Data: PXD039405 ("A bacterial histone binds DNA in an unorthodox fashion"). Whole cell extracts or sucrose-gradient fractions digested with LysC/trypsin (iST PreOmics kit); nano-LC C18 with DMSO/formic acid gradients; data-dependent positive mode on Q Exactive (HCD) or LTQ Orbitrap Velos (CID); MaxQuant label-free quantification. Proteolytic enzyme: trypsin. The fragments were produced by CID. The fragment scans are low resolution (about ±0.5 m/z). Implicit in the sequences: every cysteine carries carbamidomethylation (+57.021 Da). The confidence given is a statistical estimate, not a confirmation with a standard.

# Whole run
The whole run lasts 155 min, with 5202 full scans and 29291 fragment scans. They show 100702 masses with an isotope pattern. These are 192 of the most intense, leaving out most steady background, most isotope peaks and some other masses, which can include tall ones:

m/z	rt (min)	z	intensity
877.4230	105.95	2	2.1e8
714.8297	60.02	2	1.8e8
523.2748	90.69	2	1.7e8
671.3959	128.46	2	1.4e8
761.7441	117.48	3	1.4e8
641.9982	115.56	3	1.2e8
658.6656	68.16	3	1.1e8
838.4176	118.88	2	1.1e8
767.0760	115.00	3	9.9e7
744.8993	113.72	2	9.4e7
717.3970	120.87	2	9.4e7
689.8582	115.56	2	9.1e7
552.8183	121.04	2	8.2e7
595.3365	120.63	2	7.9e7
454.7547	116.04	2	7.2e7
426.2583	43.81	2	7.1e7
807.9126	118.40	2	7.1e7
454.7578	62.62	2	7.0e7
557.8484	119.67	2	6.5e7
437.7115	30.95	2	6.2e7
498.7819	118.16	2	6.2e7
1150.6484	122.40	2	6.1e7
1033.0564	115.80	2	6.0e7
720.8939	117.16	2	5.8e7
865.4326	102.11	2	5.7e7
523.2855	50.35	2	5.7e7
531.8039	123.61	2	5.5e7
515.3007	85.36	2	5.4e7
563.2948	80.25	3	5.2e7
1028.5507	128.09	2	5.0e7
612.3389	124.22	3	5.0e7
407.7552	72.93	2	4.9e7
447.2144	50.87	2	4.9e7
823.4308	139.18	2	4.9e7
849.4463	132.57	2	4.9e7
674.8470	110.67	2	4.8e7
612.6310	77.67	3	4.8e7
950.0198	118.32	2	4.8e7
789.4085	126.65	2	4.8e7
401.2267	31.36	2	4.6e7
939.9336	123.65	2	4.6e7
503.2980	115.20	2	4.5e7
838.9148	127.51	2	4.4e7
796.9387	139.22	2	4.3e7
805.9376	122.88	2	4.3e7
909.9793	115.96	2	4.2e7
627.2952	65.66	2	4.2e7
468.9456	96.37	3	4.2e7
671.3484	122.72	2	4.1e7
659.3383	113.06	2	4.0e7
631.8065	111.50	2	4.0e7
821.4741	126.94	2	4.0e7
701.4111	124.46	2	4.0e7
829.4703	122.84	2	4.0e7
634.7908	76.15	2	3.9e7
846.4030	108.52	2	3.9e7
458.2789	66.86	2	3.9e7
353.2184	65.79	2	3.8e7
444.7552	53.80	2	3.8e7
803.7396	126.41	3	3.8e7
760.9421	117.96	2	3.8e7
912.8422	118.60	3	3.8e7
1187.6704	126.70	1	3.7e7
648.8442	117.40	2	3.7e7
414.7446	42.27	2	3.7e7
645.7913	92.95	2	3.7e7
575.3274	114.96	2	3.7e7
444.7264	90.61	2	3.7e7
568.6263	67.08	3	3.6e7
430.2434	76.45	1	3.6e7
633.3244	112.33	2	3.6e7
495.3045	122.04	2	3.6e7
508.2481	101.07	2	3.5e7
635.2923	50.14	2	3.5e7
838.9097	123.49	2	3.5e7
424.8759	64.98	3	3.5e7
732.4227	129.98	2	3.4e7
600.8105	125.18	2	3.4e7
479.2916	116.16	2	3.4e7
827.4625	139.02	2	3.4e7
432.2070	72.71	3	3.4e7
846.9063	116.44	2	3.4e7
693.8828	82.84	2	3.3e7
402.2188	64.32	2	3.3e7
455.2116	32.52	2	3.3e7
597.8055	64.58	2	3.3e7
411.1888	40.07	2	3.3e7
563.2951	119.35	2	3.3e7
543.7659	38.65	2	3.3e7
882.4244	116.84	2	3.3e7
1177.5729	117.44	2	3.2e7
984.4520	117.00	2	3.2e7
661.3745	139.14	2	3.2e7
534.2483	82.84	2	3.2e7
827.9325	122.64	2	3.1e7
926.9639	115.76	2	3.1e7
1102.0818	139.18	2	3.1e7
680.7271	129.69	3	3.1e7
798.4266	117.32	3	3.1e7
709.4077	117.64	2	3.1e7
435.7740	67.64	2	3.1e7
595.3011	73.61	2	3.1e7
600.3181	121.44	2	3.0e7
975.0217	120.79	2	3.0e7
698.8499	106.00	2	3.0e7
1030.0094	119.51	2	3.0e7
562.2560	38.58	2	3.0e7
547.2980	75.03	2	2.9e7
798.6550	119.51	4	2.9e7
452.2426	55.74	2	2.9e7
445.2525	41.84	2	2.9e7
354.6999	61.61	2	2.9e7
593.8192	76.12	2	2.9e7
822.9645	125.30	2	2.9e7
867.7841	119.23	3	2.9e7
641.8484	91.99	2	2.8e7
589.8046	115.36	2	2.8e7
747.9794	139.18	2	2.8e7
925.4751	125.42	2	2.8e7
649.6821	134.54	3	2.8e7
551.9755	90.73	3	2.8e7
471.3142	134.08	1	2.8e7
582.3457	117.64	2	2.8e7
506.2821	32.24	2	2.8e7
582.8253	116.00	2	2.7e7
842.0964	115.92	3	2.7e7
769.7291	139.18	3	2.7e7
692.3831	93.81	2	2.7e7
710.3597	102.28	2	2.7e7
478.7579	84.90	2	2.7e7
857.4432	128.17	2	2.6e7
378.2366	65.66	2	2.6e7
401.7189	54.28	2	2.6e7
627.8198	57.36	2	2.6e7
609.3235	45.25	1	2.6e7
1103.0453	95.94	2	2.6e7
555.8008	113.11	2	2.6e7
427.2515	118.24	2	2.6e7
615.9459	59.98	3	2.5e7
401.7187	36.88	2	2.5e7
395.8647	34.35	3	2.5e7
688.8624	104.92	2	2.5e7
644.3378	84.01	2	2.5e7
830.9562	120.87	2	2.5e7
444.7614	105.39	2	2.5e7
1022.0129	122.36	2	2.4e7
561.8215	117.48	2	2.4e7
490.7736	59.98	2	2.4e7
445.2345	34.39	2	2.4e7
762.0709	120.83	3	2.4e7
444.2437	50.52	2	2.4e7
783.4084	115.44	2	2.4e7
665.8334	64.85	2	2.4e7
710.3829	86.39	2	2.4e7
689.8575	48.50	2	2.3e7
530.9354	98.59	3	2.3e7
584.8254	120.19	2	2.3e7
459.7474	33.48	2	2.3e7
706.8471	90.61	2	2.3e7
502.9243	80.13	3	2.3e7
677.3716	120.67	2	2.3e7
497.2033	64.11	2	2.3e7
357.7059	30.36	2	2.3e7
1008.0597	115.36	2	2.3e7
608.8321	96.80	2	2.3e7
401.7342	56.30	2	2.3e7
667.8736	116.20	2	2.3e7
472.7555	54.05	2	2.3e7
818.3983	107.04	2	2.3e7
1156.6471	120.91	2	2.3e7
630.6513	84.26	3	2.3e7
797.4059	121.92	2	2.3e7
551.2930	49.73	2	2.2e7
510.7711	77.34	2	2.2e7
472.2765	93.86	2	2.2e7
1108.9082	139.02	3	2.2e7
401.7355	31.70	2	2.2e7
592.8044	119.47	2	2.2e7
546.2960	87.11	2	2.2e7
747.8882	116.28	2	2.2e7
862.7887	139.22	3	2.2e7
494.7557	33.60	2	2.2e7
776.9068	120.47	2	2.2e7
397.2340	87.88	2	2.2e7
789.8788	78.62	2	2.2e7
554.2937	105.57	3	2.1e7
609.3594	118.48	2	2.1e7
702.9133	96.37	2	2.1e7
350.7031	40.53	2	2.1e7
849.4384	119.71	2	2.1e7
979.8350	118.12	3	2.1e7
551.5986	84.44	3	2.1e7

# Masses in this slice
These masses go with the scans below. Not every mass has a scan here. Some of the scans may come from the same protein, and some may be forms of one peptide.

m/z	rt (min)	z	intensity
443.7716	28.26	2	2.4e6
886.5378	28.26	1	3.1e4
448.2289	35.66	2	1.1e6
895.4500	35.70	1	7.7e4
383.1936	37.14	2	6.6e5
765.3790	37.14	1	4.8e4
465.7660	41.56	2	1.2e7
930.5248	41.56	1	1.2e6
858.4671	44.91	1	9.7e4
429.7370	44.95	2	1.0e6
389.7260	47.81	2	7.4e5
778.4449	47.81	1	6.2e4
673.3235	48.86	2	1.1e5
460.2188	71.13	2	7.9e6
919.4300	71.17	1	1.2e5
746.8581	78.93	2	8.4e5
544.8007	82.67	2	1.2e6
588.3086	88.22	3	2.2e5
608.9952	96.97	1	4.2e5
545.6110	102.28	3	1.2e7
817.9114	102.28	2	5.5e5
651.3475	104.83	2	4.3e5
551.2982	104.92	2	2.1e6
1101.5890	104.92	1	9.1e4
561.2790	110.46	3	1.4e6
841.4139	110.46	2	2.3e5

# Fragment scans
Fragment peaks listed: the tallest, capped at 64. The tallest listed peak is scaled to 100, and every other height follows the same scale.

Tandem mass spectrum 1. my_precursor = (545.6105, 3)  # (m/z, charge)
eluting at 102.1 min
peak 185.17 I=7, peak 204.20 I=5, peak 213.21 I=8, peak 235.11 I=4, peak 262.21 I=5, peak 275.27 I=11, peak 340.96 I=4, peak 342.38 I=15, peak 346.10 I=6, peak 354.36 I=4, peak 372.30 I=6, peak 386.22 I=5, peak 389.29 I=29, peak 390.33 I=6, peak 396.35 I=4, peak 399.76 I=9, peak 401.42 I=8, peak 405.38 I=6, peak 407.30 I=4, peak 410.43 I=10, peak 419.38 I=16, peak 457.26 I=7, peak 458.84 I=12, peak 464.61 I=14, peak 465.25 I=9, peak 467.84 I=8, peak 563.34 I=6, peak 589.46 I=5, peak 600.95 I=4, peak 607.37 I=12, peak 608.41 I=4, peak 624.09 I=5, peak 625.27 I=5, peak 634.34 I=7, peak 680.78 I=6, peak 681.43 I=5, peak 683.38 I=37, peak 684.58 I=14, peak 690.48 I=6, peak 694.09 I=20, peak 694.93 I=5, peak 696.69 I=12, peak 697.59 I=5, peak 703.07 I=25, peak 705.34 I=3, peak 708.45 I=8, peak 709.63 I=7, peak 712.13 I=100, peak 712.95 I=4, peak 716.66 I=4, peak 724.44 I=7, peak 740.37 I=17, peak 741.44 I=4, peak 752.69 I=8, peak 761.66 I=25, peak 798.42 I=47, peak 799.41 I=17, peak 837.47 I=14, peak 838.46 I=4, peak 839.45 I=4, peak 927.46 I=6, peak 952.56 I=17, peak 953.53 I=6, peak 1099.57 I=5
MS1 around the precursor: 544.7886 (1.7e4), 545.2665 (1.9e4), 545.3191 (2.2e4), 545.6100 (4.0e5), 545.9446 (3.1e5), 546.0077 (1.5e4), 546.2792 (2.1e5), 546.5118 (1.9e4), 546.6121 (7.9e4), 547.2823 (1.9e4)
Peak labels: 185.17 -> a2+ | 204.20 -> y2+ | 213.21 -> b2+ | 275.27 -> y3+ | 342.38 -> y6++ | 372.30 -> y4-NH3+ | 389.29 -> y4+ | 390.33 -> y4+ iso1 | 399.76 -> y7++ | 407.30 -> b4+ | 410.43 -> b8-H2O++ | 419.38 -> b8++ | 464.61 -> y8++ | 467.84 -> b9-H2O++ | 589.46 -> b6-H2O+ | 607.37 -> b6+ | 608.41 -> b6+ iso1 | 624.09 -> b11++ | 680.78 -> b12++ | 683.38 -> y6+ | 684.58 -> y6+ iso1 | 703.07 -> y13-H2O++ | 708.45 -> b7+ | 712.13 -> y13++ | 761.66 -> y14++ | 798.42 -> y7+ | 799.41 -> y7+ iso1 | 837.47 -> b8+ | 838.46 -> b8+ iso1 | 927.46 -> y8+ | 952.56 -> b9+ | 953.53 -> b9+ iso1 | 1099.57 -> b10+
Potential peptides:
  LVGHLSTEDFFNAGK, probability 0.99

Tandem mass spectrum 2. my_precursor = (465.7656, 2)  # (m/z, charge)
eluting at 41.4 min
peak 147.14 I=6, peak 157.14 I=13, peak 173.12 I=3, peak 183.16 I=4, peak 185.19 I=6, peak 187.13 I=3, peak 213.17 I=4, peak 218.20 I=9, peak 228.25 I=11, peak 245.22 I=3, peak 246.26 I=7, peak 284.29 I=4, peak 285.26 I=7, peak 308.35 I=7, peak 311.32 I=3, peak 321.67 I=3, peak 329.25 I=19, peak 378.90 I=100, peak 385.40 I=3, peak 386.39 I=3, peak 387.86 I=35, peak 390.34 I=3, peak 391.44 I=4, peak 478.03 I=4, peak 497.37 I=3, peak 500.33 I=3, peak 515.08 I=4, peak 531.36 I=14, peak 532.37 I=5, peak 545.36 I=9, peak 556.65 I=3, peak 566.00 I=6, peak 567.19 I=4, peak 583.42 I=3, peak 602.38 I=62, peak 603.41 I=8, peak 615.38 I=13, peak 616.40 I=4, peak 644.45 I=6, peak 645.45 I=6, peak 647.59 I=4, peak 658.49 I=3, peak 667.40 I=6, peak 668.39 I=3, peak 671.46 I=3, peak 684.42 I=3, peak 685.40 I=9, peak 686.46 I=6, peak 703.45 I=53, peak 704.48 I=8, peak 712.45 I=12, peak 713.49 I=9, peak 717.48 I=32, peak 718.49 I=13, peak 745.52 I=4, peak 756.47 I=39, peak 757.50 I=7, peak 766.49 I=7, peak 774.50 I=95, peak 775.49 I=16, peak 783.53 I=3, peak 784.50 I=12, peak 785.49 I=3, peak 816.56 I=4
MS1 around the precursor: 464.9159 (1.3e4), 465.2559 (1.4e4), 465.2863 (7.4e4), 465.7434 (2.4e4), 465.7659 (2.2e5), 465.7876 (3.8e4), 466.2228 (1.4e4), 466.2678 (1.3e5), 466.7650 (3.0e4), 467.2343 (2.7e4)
Peak labels: 147.14 -> y1+ | 157.14 -> b2+ | 228.25 -> b3+ or y2-H2O+ | 246.26 -> y2+ | 311.32 -> b4-H2O+ | 329.25 -> b4+ | 378.90 -> y8-H2O++ | 386.39 -> b5+ | 387.86 -> y8++ | 497.37 -> b6-H2O+ | 545.36 -> y5+ | 602.38 -> y6+ | 603.41 -> y6+ iso1 | 667.40 -> b8-H2O+ | 668.39 -> b8-H2O+ iso1 | 685.40 -> b8+ | 703.45 -> y7+ | 704.48 -> y7+ iso1 | 756.47 -> a9+ or y8-H2O+ | 766.49 -> b9-H2O+ | 774.50 -> y8+ | 775.49 -> y8+ iso1 | 784.50 -> b9+ | 785.49 -> b9+ iso1
Potential peptides:
  GVATGEAVVK, probability 0.99

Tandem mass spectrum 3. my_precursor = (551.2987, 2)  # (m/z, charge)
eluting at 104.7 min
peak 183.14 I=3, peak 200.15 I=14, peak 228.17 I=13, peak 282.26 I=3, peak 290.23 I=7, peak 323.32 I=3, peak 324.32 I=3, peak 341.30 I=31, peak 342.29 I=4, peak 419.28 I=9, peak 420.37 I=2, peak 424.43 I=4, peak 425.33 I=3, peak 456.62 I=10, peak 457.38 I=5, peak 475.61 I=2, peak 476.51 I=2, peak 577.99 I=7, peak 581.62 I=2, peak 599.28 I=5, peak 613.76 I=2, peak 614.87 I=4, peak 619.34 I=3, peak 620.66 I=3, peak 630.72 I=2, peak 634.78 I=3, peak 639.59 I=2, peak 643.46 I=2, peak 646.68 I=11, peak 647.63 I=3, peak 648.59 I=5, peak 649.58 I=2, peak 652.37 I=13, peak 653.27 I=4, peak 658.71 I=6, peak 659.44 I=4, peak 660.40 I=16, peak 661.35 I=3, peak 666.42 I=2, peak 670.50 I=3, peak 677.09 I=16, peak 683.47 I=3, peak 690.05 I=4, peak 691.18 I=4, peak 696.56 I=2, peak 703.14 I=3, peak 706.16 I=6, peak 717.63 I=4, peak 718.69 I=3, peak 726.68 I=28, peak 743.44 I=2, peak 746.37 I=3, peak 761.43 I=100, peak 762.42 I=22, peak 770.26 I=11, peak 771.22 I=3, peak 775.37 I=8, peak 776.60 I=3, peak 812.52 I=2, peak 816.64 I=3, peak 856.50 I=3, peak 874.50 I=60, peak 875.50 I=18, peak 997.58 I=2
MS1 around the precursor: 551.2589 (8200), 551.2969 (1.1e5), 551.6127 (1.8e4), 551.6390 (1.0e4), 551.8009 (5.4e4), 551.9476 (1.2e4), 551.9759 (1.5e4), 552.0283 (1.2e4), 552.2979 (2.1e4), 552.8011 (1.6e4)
Peak labels: 200.15 -> a2+ | 228.17 -> b2+ | 290.23 -> y2+ | 323.32 -> b3-H2O+ | 341.30 -> b3+ | 419.28 -> y3+ | 420.37 -> y3+ iso1 | 643.46 -> y5-NH3+ | 660.40 -> y5+ | 661.35 -> y5+ iso1 | 666.42 -> b6-NH3+ | 683.47 -> b6+ | 743.44 -> y6-H2O+ | 761.43 -> y6+ | 762.42 -> y6+ iso1 | 812.52 -> b7+ | 856.50 -> y7-H2O+ | 874.50 -> y7+ | 875.50 -> y7+ iso1
Potential peptides:
  NLITQLEDR, probability 0.99

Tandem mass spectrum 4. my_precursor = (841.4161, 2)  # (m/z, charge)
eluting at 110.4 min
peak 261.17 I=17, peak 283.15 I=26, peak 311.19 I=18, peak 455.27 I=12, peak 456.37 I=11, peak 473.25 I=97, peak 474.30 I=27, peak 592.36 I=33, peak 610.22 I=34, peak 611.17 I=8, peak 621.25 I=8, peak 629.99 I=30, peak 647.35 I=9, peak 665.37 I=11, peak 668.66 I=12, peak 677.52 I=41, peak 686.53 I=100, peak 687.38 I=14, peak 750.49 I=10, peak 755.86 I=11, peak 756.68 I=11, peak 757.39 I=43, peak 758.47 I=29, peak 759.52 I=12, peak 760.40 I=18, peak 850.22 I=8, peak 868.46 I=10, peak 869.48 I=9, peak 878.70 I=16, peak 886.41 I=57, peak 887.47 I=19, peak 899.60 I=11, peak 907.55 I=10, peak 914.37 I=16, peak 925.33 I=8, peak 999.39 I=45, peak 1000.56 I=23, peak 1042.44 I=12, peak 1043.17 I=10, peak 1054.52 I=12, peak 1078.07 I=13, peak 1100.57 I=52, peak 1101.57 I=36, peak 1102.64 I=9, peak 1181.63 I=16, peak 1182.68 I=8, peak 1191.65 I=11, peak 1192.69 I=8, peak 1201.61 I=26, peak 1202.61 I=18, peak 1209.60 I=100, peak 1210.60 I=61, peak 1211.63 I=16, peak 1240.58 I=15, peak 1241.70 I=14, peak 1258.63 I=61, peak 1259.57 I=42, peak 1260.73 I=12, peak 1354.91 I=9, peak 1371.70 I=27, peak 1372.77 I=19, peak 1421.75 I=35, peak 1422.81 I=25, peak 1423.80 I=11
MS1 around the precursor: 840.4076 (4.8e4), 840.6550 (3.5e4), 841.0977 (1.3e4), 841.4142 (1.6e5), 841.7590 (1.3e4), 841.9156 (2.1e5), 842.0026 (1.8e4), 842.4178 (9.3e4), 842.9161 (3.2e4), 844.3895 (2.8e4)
Peak labels: 261.17 -> y2+ | 283.15 -> a2+ | 311.19 -> b2+ | 455.27 -> y4-H2O+ | 473.25 -> y4+ | 474.30 -> y4+ iso1 | 610.22 -> y5+ | 611.17 -> y5+ iso1 | 629.99 -> y11++ | 665.37 -> b6-H2O+ | 686.53 -> y12++ | 757.39 -> y6+ | 868.46 -> y7-H2O+ | 886.41 -> y7+ | 887.47 -> y7+ iso1 | 907.55 -> b8-H2O+ | 999.39 -> y8+ | 1000.56 -> y8+ iso1 | 1054.52 -> b9-H2O+ | 1100.57 -> y9+ | 1101.57 -> y9+ iso1 | 1181.63 -> a10+ | 1191.65 -> b10-H2O+ | 1192.69 -> b10-H2O+ iso1 | 1201.61 -> y10+ | 1202.61 -> y10+ iso1 | 1209.60 -> b10+ | 1210.60 -> b10+ iso1 | 1240.58 -> y11-H2O+ | 1241.70 -> y11-H2O+ iso1 | 1258.63 -> y11+ | 1259.57 -> y11+ iso1 | 1371.70 -> y12+ | 1372.77 -> y12+ iso1 | 1421.75 -> b12+ | 1422.81 -> b12+ iso1
Potential peptides:
  FYLGTTLEFHPDNK, probability 0.99

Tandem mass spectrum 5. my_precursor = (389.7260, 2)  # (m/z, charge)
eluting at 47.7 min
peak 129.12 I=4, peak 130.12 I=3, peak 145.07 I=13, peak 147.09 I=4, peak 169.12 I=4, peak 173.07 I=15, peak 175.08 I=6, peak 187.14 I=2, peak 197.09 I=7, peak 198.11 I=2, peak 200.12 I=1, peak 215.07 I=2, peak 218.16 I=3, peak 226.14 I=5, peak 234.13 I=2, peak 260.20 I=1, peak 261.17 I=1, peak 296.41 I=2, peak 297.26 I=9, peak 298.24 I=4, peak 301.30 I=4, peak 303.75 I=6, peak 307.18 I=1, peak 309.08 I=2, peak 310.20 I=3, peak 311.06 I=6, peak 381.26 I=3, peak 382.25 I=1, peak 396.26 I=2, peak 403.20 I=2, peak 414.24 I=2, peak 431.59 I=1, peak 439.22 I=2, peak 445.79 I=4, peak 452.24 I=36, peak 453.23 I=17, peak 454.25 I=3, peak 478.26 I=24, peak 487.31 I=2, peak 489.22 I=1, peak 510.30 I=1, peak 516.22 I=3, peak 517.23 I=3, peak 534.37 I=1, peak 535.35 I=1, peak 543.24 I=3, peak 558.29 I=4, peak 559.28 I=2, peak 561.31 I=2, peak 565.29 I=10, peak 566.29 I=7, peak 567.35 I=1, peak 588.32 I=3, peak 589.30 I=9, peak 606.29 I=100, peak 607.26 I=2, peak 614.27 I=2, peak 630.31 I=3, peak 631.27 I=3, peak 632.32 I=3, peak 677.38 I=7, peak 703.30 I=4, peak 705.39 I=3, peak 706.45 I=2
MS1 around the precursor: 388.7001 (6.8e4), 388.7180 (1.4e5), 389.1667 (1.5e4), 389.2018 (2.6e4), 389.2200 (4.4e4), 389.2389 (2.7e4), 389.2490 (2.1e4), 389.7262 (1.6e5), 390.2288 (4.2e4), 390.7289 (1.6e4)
Peak labels: 129.12 -> y1-H2O+ | 145.07 -> a2+ | 147.09 -> y1+ | 173.07 -> b2+ | 218.16 -> y2+ | 414.24 -> b4+ | 478.26 -> y4+ | 543.24 -> b5-H2O+ | 561.31 -> b5+ | 588.32 -> y5-H2O+ | 589.30 -> y5-NH3+ | 606.29 -> y5+ | 607.26 -> y5+ iso1 | 632.32 -> b6+ | 677.38 -> y6+
Potential peptides:
  TAQLFAK, probability 0.99

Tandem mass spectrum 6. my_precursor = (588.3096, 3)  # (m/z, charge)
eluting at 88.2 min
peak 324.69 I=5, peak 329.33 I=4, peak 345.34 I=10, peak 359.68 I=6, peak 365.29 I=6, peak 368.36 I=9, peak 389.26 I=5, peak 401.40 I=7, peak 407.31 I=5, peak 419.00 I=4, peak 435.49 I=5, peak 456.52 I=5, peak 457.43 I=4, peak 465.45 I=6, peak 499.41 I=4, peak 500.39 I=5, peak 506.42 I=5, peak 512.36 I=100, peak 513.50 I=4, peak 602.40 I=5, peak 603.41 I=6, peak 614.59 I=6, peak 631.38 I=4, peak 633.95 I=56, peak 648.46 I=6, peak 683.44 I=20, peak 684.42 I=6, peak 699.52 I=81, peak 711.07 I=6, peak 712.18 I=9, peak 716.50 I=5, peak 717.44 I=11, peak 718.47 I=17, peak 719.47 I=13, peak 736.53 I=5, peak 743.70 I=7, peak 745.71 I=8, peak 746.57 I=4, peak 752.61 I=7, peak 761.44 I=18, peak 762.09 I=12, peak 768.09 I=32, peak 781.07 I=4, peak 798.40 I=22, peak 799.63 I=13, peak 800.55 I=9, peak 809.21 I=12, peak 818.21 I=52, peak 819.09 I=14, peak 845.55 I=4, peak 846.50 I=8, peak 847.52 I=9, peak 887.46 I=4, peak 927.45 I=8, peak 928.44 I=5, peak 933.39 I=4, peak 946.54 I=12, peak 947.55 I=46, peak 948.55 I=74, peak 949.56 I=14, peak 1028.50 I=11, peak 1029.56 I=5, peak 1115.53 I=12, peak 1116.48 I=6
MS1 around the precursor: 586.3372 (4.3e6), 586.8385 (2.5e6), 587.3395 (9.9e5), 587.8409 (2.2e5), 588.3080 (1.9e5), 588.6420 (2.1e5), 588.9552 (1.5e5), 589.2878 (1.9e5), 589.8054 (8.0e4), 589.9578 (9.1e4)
Compared with scan 1, the neutral mass is about 128.10 Da heavier. The peaks in common include that scan's y4+, y7+, y8+, y13++ and y14++.
Peak labels: 368.36 -> b7++ | 389.26 -> y4+ | 419.00 -> b8++ | 631.38 -> b6-NH3+ | 648.46 -> b6+ | 683.44 -> y6+ or y12++ | 712.18 -> y13++ | 717.44 -> b7-H2O+ | 718.47 -> b7-NH3+ | 761.44 -> y14++ | 798.40 -> y7+ | 809.21 -> b15++ or y15-H2O++ | 818.21 -> y15++ | 927.45 -> y8+ | 928.44 -> y8+ iso1 | 947.55 -> b9-H2O+ | 1028.50 -> y9+ | 1029.56 -> y9+ iso1 | 1115.53 -> y10+ | 1116.48 -> y10+ iso1
Potential peptides:
  KLVGHLSTEDFFNAGK, probability 0.99

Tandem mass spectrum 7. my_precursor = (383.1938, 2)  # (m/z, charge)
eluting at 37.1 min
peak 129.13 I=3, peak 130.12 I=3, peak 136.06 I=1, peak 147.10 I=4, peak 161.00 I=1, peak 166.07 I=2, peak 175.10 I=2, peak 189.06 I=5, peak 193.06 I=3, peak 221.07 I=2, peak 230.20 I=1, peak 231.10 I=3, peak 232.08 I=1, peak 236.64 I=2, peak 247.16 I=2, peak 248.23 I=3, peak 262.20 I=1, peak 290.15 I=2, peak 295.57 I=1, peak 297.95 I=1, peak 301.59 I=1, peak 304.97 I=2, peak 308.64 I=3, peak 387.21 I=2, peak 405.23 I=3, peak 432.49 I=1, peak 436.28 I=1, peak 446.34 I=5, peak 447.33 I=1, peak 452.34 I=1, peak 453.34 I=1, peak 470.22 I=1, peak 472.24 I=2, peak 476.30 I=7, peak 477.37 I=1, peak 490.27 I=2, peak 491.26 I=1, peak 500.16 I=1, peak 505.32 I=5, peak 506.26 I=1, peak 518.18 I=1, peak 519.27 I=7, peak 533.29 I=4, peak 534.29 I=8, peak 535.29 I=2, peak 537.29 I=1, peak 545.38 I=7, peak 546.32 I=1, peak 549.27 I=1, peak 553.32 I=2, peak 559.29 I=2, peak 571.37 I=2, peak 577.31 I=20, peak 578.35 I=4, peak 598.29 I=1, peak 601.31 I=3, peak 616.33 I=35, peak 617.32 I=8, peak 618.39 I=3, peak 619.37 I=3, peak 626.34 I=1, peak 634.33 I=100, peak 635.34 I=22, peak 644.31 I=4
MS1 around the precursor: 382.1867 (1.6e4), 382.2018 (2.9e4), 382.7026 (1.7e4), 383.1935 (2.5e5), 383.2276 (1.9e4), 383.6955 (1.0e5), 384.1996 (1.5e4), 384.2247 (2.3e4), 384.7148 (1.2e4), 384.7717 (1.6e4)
Peak labels: 129.13 -> y1-H2O+ | 147.10 -> y1+ | 189.06 -> b2+ | 231.10 -> y2-NH3+ | 248.23 -> y2+ | 405.23 -> b4+ | 476.30 -> y4+ | 477.37 -> y4+ iso1 | 559.29 -> y5-H2O+ | 577.31 -> y5+ | 578.35 -> y5+ iso1 | 601.31 -> b6-H2O+ | 616.33 -> y6-H2O+ | 634.33 -> y6+ | 635.34 -> y6+ iso1
Potential peptides:
  MGTDITK, probability 0.99

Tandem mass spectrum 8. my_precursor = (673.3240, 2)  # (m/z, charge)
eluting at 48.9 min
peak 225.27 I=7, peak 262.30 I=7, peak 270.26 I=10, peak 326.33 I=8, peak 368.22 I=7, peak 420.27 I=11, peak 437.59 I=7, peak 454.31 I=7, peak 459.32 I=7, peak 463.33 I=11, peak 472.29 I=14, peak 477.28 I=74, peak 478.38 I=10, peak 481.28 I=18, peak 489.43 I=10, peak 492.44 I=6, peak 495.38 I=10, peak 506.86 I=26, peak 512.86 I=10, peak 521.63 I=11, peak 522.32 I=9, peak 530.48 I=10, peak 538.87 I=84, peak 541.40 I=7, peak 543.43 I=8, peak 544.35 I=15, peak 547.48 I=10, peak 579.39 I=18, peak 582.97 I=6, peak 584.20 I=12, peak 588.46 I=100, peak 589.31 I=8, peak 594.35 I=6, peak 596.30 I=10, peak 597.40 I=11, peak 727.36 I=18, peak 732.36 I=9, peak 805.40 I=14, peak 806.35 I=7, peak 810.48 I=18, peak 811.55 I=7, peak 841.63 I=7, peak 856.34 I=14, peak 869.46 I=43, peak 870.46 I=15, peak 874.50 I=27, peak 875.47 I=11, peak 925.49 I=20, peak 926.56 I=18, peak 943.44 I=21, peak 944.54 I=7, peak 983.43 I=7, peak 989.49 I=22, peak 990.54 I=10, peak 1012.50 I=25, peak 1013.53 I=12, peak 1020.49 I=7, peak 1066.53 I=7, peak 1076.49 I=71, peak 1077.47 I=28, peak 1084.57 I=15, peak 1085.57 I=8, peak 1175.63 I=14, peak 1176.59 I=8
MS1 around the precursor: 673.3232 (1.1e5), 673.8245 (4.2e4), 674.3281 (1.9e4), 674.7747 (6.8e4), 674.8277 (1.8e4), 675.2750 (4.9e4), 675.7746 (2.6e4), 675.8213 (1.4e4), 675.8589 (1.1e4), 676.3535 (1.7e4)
Peak labels: 262.30 -> y2+ | 270.26 -> b3+ | 420.27 -> y4+ | 454.31 -> b5-H2O+ | 459.32 -> y5-H2O+ | 472.29 -> b5+ | 477.28 -> y5+ | 478.38 -> y5+ iso1 | 492.44 -> b10++ | 495.38 -> y9++ | 538.87 -> y10++ | 588.46 -> y11++ | 596.30 -> y6-H2O+ | 727.36 -> y7+ | 732.36 -> b7+ | 869.46 -> b8+ | 870.46 -> b8+ iso1 | 874.50 -> y8+ | 875.47 -> y8+ iso1 | 983.43 -> b10+ | 989.49 -> y9+ | 990.54 -> y9+ iso1 | 1066.53 -> b11-H2O+ | 1076.49 -> y10+ | 1077.47 -> y10+ iso1 | 1084.57 -> b11+ | 1085.57 -> b11+ iso1 | 1175.63 -> y11+ | 1176.59 -> y11+ iso1
Potential peptides:
  GLVSDM[+15.9949]IHGGTKD, probability 0.99

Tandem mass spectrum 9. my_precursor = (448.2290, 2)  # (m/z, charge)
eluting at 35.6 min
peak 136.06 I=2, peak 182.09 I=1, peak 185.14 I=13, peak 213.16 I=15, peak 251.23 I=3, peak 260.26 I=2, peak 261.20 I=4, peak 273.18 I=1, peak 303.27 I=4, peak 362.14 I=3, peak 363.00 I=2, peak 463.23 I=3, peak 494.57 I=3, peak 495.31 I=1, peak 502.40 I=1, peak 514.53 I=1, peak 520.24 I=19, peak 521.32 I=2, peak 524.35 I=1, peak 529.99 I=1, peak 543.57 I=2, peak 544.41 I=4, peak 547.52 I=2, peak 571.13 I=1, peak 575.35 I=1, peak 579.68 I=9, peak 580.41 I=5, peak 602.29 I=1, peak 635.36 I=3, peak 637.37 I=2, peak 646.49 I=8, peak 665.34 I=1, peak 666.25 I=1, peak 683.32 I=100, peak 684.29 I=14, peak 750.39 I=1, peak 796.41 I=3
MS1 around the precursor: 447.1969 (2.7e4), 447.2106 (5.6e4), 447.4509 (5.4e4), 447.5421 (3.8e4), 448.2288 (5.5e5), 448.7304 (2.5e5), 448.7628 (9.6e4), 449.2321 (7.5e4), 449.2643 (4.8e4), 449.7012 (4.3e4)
Peak labels: 185.14 -> a2+ | 213.16 -> b2+ | 261.20 -> y2+ | 463.23 -> y4+ | 520.24 -> y5+ or b5+ | 635.36 -> b6+ | 683.32 -> y6+ | 684.29 -> y6+ iso1 | 796.41 -> y7+
Potential peptides:
  VLYGSDNK, probability 0.99

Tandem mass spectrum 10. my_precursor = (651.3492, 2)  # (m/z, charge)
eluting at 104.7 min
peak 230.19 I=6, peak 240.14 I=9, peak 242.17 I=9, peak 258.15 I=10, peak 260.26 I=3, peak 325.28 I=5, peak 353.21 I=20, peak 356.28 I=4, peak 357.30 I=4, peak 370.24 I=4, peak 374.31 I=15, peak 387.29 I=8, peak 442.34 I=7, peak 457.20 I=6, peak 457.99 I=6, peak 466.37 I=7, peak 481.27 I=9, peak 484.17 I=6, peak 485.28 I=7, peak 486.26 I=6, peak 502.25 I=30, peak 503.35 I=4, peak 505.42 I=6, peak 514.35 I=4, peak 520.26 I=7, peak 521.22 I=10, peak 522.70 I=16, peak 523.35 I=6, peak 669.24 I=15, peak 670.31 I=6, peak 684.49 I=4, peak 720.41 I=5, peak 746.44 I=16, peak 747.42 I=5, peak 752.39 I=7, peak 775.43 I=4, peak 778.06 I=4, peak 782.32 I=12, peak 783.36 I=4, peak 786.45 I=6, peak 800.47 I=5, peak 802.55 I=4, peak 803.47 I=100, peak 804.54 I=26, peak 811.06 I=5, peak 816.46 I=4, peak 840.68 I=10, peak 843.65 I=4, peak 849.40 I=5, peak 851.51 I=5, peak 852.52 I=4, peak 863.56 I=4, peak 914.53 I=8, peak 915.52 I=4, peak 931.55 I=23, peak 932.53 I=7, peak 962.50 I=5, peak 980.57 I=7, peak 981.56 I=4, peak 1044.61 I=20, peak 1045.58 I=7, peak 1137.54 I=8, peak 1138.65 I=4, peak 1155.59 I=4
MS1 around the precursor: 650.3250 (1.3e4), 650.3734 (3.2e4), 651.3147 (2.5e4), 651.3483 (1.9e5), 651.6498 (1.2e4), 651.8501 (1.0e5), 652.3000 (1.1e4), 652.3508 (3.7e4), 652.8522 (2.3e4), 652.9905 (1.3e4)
Peak labels: 230.19 -> a2+ | 240.14 -> b2-H2O+ | 242.17 -> y2-H2O+ | 258.15 -> b2+ | 260.26 -> y2+ | 353.21 -> b3-H2O+ | 356.28 -> y3-H2O+ | 374.31 -> y3+ | 466.37 -> y8++ | 481.27 -> b4-H2O+ | 485.28 -> y4-NH3+ | 502.25 -> y4+ | 503.35 -> y4+ iso1 | 522.70 -> y9++ | 669.24 -> b6-H2O+ | 746.44 -> y6+ | 747.42 -> y6+ iso1 | 782.32 -> b7-H2O+ | 786.45 -> y7-NH3+ | 800.47 -> b7+ | 803.47 -> y7+ | 804.54 -> y7+ iso1 | 914.53 -> y8-NH3+ | 915.52 -> y8-NH3+ iso1 | 931.55 -> y8+ | 932.53 -> y8+ iso1 | 1044.61 -> y9+ | 1045.58 -> y9+ iso1 | 1137.54 -> b10-H2O+ | 1155.59 -> b10+
Potential peptides:
  EQLQGMLQNLK, probability 0.99

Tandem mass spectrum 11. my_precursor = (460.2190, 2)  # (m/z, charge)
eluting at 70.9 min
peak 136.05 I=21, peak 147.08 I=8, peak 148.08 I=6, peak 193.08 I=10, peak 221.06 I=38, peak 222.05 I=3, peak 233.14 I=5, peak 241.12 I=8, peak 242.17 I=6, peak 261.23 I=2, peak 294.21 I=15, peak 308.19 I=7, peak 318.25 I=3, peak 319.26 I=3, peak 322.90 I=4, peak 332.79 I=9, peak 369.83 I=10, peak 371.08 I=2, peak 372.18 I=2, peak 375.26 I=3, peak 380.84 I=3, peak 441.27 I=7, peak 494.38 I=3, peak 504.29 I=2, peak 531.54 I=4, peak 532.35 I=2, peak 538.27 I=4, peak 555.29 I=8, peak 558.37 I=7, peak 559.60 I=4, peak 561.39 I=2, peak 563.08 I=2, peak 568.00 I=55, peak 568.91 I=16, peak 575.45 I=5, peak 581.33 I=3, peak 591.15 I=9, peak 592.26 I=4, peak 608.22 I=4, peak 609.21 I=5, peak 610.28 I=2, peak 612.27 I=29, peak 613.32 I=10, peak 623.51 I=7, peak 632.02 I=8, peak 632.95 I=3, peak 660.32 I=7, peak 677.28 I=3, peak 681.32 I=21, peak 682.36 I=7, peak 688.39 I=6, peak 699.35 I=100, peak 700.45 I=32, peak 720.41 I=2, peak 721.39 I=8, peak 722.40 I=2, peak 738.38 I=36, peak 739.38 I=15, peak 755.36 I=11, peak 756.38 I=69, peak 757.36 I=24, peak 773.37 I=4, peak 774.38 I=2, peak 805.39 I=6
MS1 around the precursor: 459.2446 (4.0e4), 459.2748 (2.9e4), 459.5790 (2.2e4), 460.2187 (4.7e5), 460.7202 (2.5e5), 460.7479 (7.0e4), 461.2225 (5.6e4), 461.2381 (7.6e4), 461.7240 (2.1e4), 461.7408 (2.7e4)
Peak labels: 147.08 -> y1+ | 193.08 -> a2+ | 221.06 -> b2+ | 294.21 -> y2+ | 308.19 -> b3+ | 369.83 -> y7-H2O++ | 441.27 -> y3+ | 538.27 -> y4-NH3+ | 555.29 -> y4+ | 608.22 -> b6-H2O+ | 609.21 -> b6-NH3+ | 610.28 -> b6-NH3+ iso1 | 612.27 -> y5+ | 613.32 -> y5+ iso1 | 681.32 -> y6-H2O+ | 699.35 -> y6+ | 700.45 -> y6+ iso1 | 755.36 -> b7-H2O+ | 756.38 -> y7+ | 757.36 -> y7+ iso1 | 773.37 -> b7+ | 774.38 -> b7+ iso1
Potential peptides:
  YGSGNFFK, probability 0.99

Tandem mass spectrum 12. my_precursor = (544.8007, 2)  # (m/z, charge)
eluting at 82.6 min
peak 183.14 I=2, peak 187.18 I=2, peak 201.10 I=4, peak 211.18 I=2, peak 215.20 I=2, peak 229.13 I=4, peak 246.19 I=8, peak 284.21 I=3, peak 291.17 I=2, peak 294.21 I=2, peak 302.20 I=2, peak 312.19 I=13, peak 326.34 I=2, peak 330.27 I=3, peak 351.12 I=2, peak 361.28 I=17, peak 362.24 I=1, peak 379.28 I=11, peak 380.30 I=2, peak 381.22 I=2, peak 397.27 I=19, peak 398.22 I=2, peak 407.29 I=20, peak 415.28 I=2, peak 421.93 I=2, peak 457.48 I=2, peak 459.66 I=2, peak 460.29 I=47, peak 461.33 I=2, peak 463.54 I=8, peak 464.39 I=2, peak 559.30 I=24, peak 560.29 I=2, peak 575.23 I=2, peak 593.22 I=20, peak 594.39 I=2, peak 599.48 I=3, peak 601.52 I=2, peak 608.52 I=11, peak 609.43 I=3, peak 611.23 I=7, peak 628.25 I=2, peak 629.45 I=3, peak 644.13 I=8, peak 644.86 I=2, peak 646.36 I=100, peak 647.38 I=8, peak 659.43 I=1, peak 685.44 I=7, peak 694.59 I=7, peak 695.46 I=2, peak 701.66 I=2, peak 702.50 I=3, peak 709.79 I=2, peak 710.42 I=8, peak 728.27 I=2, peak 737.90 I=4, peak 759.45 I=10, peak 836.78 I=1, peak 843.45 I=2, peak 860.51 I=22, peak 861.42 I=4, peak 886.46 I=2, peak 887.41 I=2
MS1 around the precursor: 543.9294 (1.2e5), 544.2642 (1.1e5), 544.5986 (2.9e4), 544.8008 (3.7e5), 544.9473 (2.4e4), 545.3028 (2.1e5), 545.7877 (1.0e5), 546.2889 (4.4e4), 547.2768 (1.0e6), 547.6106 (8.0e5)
Peak labels: 201.10 -> a2+ | 246.19 -> y2+ | 302.20 -> a3+ | 312.19 -> b3-H2O+ | 330.27 -> b3+ | 361.28 -> y3+ | 362.24 -> y3+ iso1 | 460.29 -> y4+ | 461.33 -> y4+ iso1 | 559.30 -> y5+ | 560.29 -> y5+ iso1 | 629.45 -> b6+ | 646.36 -> y6+ | 647.38 -> y6+ iso1 | 710.42 -> b7-H2O+ | 759.45 -> y7+ | 860.51 -> y8+ | 861.42 -> y8+ iso1
Potential peptides:
  EVTISVVDAR, probability 0.99

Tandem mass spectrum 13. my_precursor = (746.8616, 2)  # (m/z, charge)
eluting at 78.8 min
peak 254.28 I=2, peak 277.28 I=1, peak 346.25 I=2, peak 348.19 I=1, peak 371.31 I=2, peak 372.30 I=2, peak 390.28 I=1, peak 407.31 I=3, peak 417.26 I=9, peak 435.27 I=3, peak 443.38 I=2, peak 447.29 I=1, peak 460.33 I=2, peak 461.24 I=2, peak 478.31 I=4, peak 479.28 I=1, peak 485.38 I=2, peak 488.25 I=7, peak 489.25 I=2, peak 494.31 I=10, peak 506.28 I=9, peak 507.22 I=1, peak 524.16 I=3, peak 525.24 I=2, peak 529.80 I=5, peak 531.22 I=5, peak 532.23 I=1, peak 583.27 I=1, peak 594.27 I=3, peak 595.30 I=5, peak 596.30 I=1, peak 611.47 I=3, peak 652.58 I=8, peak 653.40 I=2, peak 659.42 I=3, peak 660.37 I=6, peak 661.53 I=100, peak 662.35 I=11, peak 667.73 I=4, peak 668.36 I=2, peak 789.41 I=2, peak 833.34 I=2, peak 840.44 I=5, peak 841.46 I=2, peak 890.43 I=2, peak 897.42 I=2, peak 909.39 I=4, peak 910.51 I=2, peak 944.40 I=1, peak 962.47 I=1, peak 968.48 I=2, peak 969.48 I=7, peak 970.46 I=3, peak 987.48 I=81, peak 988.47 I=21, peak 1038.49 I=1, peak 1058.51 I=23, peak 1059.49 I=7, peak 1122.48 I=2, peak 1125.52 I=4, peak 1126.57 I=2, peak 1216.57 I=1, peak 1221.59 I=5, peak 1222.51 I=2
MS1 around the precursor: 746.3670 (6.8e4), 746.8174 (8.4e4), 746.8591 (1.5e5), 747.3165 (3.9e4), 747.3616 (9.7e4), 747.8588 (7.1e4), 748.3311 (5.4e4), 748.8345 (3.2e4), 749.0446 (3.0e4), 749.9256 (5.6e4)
Peak labels: 254.28 -> b3-H2O+ | 371.31 -> y3+ | 407.31 -> a4+ | 417.26 -> b4-H2O+ | 435.27 -> b4+ | 478.31 -> a5+ | 488.25 -> b5-H2O+ | 489.25 -> b5-H2O+ iso1 | 494.31 -> y8++ | 506.28 -> b5+ | 507.22 -> b5+ iso1 | 529.80 -> y9++ | 531.22 -> y4+ | 532.23 -> y4+ iso1 | 611.47 -> y10++ | 660.37 -> y5+ | 890.43 -> y7+ | 962.47 -> b9+ | 969.48 -> y8-H2O+ | 987.48 -> y8+ | 988.47 -> y8+ iso1 | 1058.51 -> y9+ | 1059.49 -> y9+ iso1 | 1122.48 -> b10+ | 1221.59 -> y10+ | 1222.51 -> y10+ iso1
Potential peptides:
  ASLYAPTEECPVR, probability 0.99

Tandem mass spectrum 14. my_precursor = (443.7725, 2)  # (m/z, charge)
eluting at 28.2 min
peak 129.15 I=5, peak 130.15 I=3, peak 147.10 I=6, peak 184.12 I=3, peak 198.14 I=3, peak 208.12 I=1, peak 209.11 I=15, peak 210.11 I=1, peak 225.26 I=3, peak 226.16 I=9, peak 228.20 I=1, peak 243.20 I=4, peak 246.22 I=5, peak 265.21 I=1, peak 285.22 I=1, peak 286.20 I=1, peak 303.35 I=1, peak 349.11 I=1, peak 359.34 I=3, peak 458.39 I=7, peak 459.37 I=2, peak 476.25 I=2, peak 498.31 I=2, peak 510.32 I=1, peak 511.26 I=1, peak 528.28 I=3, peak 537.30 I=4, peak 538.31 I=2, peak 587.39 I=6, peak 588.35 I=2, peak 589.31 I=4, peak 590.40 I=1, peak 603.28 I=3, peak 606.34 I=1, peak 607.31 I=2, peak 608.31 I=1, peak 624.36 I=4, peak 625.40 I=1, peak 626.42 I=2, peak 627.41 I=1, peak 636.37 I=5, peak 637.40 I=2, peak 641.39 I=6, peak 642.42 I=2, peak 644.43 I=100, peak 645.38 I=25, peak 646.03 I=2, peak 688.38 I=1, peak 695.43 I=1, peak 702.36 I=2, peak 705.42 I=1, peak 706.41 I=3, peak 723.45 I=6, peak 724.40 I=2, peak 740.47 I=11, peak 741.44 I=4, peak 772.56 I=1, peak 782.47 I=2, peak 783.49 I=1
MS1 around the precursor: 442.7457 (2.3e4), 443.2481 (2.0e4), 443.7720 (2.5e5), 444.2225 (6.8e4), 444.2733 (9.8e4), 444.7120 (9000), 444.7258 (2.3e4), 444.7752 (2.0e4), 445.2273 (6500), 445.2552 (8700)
Peak labels: 129.15 -> y1-H2O+ | 147.10 -> y1+ | 225.26 -> b2-H2O+ | 226.16 -> b2-NH3+ | 243.20 -> b2+ | 246.22 -> y2+ | 359.34 -> y3+ | 458.39 -> y4+ | 459.37 -> y4+ iso1 | 528.28 -> b5+ | 587.39 -> y5+ | 588.35 -> y5+ iso1 | 624.36 -> b6-NH3+ | 625.40 -> b6-NH3+ iso1 | 626.42 -> y6-H2O+ | 641.39 -> b6+ | 642.42 -> b6+ iso1 | 644.43 -> y6+ | 645.38 -> y6+ iso1 | 723.45 -> b7-NH3+ | 724.40 -> b7-NH3+ iso1 | 740.47 -> b7+ | 741.44 -> b7+ iso1
Potential peptides:
  NKGEVLVK, probability 0.99

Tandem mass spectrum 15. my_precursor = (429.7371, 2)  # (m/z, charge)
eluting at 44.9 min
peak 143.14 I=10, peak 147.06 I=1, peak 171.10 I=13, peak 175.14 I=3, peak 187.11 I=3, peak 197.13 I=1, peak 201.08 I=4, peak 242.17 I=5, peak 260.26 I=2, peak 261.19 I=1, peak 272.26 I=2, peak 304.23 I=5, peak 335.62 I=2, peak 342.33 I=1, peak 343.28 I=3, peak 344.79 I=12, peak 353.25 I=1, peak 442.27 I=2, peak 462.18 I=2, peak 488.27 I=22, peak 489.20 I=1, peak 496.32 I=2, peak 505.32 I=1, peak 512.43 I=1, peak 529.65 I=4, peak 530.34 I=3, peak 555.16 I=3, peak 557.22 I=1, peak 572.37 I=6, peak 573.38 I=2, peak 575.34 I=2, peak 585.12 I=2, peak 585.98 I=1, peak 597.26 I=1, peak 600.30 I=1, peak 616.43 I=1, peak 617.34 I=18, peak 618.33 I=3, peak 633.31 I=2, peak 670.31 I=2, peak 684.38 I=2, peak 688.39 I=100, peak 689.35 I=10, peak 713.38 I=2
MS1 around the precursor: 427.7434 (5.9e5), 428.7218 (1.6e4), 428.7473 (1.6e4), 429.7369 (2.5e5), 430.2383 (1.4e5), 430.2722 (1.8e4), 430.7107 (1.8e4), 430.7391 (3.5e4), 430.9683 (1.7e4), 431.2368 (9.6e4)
Peak labels: 143.14 -> a2+ | 171.10 -> b2+ | 175.14 -> y1+ | 242.17 -> b3+ | 304.23 -> y2+ | 343.28 -> a4+ | 344.79 -> y6++ | 442.27 -> b5+ | 488.27 -> y4+ | 489.20 -> y4+ iso1 | 617.34 -> y5+ | 618.33 -> y5+ iso1 | 670.31 -> y6-H2O+ | 688.39 -> y6+ | 689.35 -> y6+ iso1
Potential peptides:
  AVAEALER, probability 0.99

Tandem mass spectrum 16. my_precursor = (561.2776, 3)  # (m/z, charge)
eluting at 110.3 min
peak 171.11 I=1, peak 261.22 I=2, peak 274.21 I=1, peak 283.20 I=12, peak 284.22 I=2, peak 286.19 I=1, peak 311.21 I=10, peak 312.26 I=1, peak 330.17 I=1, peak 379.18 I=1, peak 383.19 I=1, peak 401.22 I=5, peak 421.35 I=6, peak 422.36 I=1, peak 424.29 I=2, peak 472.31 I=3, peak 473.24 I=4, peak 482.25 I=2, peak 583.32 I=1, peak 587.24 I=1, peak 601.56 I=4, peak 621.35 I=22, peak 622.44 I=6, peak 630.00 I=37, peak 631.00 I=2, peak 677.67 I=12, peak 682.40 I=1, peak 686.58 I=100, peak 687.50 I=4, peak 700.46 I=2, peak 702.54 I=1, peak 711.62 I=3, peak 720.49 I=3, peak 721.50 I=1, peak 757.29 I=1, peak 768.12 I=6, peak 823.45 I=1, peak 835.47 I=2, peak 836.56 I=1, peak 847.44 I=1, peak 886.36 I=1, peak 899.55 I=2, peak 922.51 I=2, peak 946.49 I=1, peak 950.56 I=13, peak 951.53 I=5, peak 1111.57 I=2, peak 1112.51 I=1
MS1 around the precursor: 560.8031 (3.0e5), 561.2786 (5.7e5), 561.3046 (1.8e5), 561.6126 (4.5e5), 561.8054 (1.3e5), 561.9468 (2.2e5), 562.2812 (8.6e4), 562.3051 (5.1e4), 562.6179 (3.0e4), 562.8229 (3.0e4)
Same neutral mass as scan 4, at another charge and at about the same time. Shared peaks include that scan's b2+, y2+, y4+, y11++ and y12++.
Peak labels: 261.22 -> y2+ | 283.20 -> a2+ | 311.21 -> b2+ | 473.24 -> y4+ | 601.56 -> y10++ | 630.00 -> y11++ | 677.67 -> y12-H2O++ | 686.58 -> y12++ | 711.62 -> b12++ | 768.12 -> y13++
Potential peptides:
  FYLGTTLEFHPDNK, probability 0.99

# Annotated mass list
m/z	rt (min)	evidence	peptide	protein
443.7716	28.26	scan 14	NKGEVLVK	YCE I like family protein (Q6MLK7)
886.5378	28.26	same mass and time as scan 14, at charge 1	NKGEVLVK	YCE I like family protein (Q6MLK7)
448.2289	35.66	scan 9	VLYGSDNK	D-alanyl-D-alanine carboxypeptidease, putative (Q6MLQ6)
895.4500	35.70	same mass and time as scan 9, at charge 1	VLYGSDNK	D-alanyl-D-alanine carboxypeptidease, putative (Q6MLQ6)
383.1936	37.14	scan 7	MGTDITK	Lipoprotein (Q6MN20)
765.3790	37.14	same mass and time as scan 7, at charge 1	MGTDITK	Lipoprotein (Q6MN20)
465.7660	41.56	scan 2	GVATGEAVVK	YCE I like family protein (Q6MLK7)
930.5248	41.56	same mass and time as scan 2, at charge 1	GVATGEAVVK	YCE I like family protein (Q6MLK7)
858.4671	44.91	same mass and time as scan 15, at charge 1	AVAEALER	Lipoprotein (Q6MN20)
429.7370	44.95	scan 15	AVAEALER	Lipoprotein (Q6MN20)
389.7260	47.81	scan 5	TAQLFAK	D-alanyl-D-alanine carboxypeptidease, putative (Q6MLQ6)
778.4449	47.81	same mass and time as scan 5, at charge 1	TAQLFAK	D-alanyl-D-alanine carboxypeptidease, putative (Q6MLQ6)
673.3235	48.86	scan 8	GLVSDM[+15.9949]IHGGTKD	Putative Ni,Fe-hydrogenase I cytochrome b subunit (Q6MN52)
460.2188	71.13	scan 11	YGSGNFFK	YCE I like family protein (Q6MLK7)
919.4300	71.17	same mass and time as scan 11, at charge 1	YGSGNFFK	YCE I like family protein (Q6MLK7)
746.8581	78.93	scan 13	ASLYAPTEECPVR	D-alanyl-D-alanine carboxypeptidease, putative (Q6MLQ6)
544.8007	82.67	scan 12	EVTISVVDAR	Lipoprotein (Q6MN20)
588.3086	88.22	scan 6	KLVGHLSTEDFFNAGK	YCE I like family protein (Q6MLK7)
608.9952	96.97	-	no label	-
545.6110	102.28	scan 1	LVGHLSTEDFFNAGK	YCE I like family protein (Q6MLK7)
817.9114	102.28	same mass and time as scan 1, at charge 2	LVGHLSTEDFFNAGK	YCE I like family protein (Q6MLK7)
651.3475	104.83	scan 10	EQLQGMLQNLK	D-alanyl-D-alanine carboxypeptidease, putative (Q6MLQ6)
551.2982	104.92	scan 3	NLITQLEDR	D-alanyl-D-alanine carboxypeptidease, putative (Q6MLQ6)
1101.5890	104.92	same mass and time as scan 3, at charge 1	NLITQLEDR	D-alanyl-D-alanine carboxypeptidease, putative (Q6MLQ6)
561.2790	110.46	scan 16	FYLGTTLEFHPDNK	D-alanyl-D-alanine carboxypeptidease, putative (Q6MLQ6)
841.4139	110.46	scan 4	FYLGTTLEFHPDNK	D-alanyl-D-alanine carboxypeptidease, putative (Q6MLQ6)

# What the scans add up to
- Scans 1, 2, 6, 11 and 14: 5 peptides of YCE I like family protein (Bd2001, Q6MLK7). These scans cover residues 87-102, 118-125, 148-157 and 167-174 of its 196 residues.
- Scans 3, 4, 5, 9, 10, 13 and 16: 6 peptides of D-alanyl-D-alanine carboxypeptidease, putative (Bd1951, Q6MLQ6). These scans cover residues 9-17, 123-133, 173-186, 191-203, 258-264 and 324-331 of its 353 residues.
- Scans 7, 12 and 15: 3 peptides of Lipoprotein (Bd1443, Q6MN20). These scans cover residues 48-57, 75-82 and 144-150 of its 173 residues.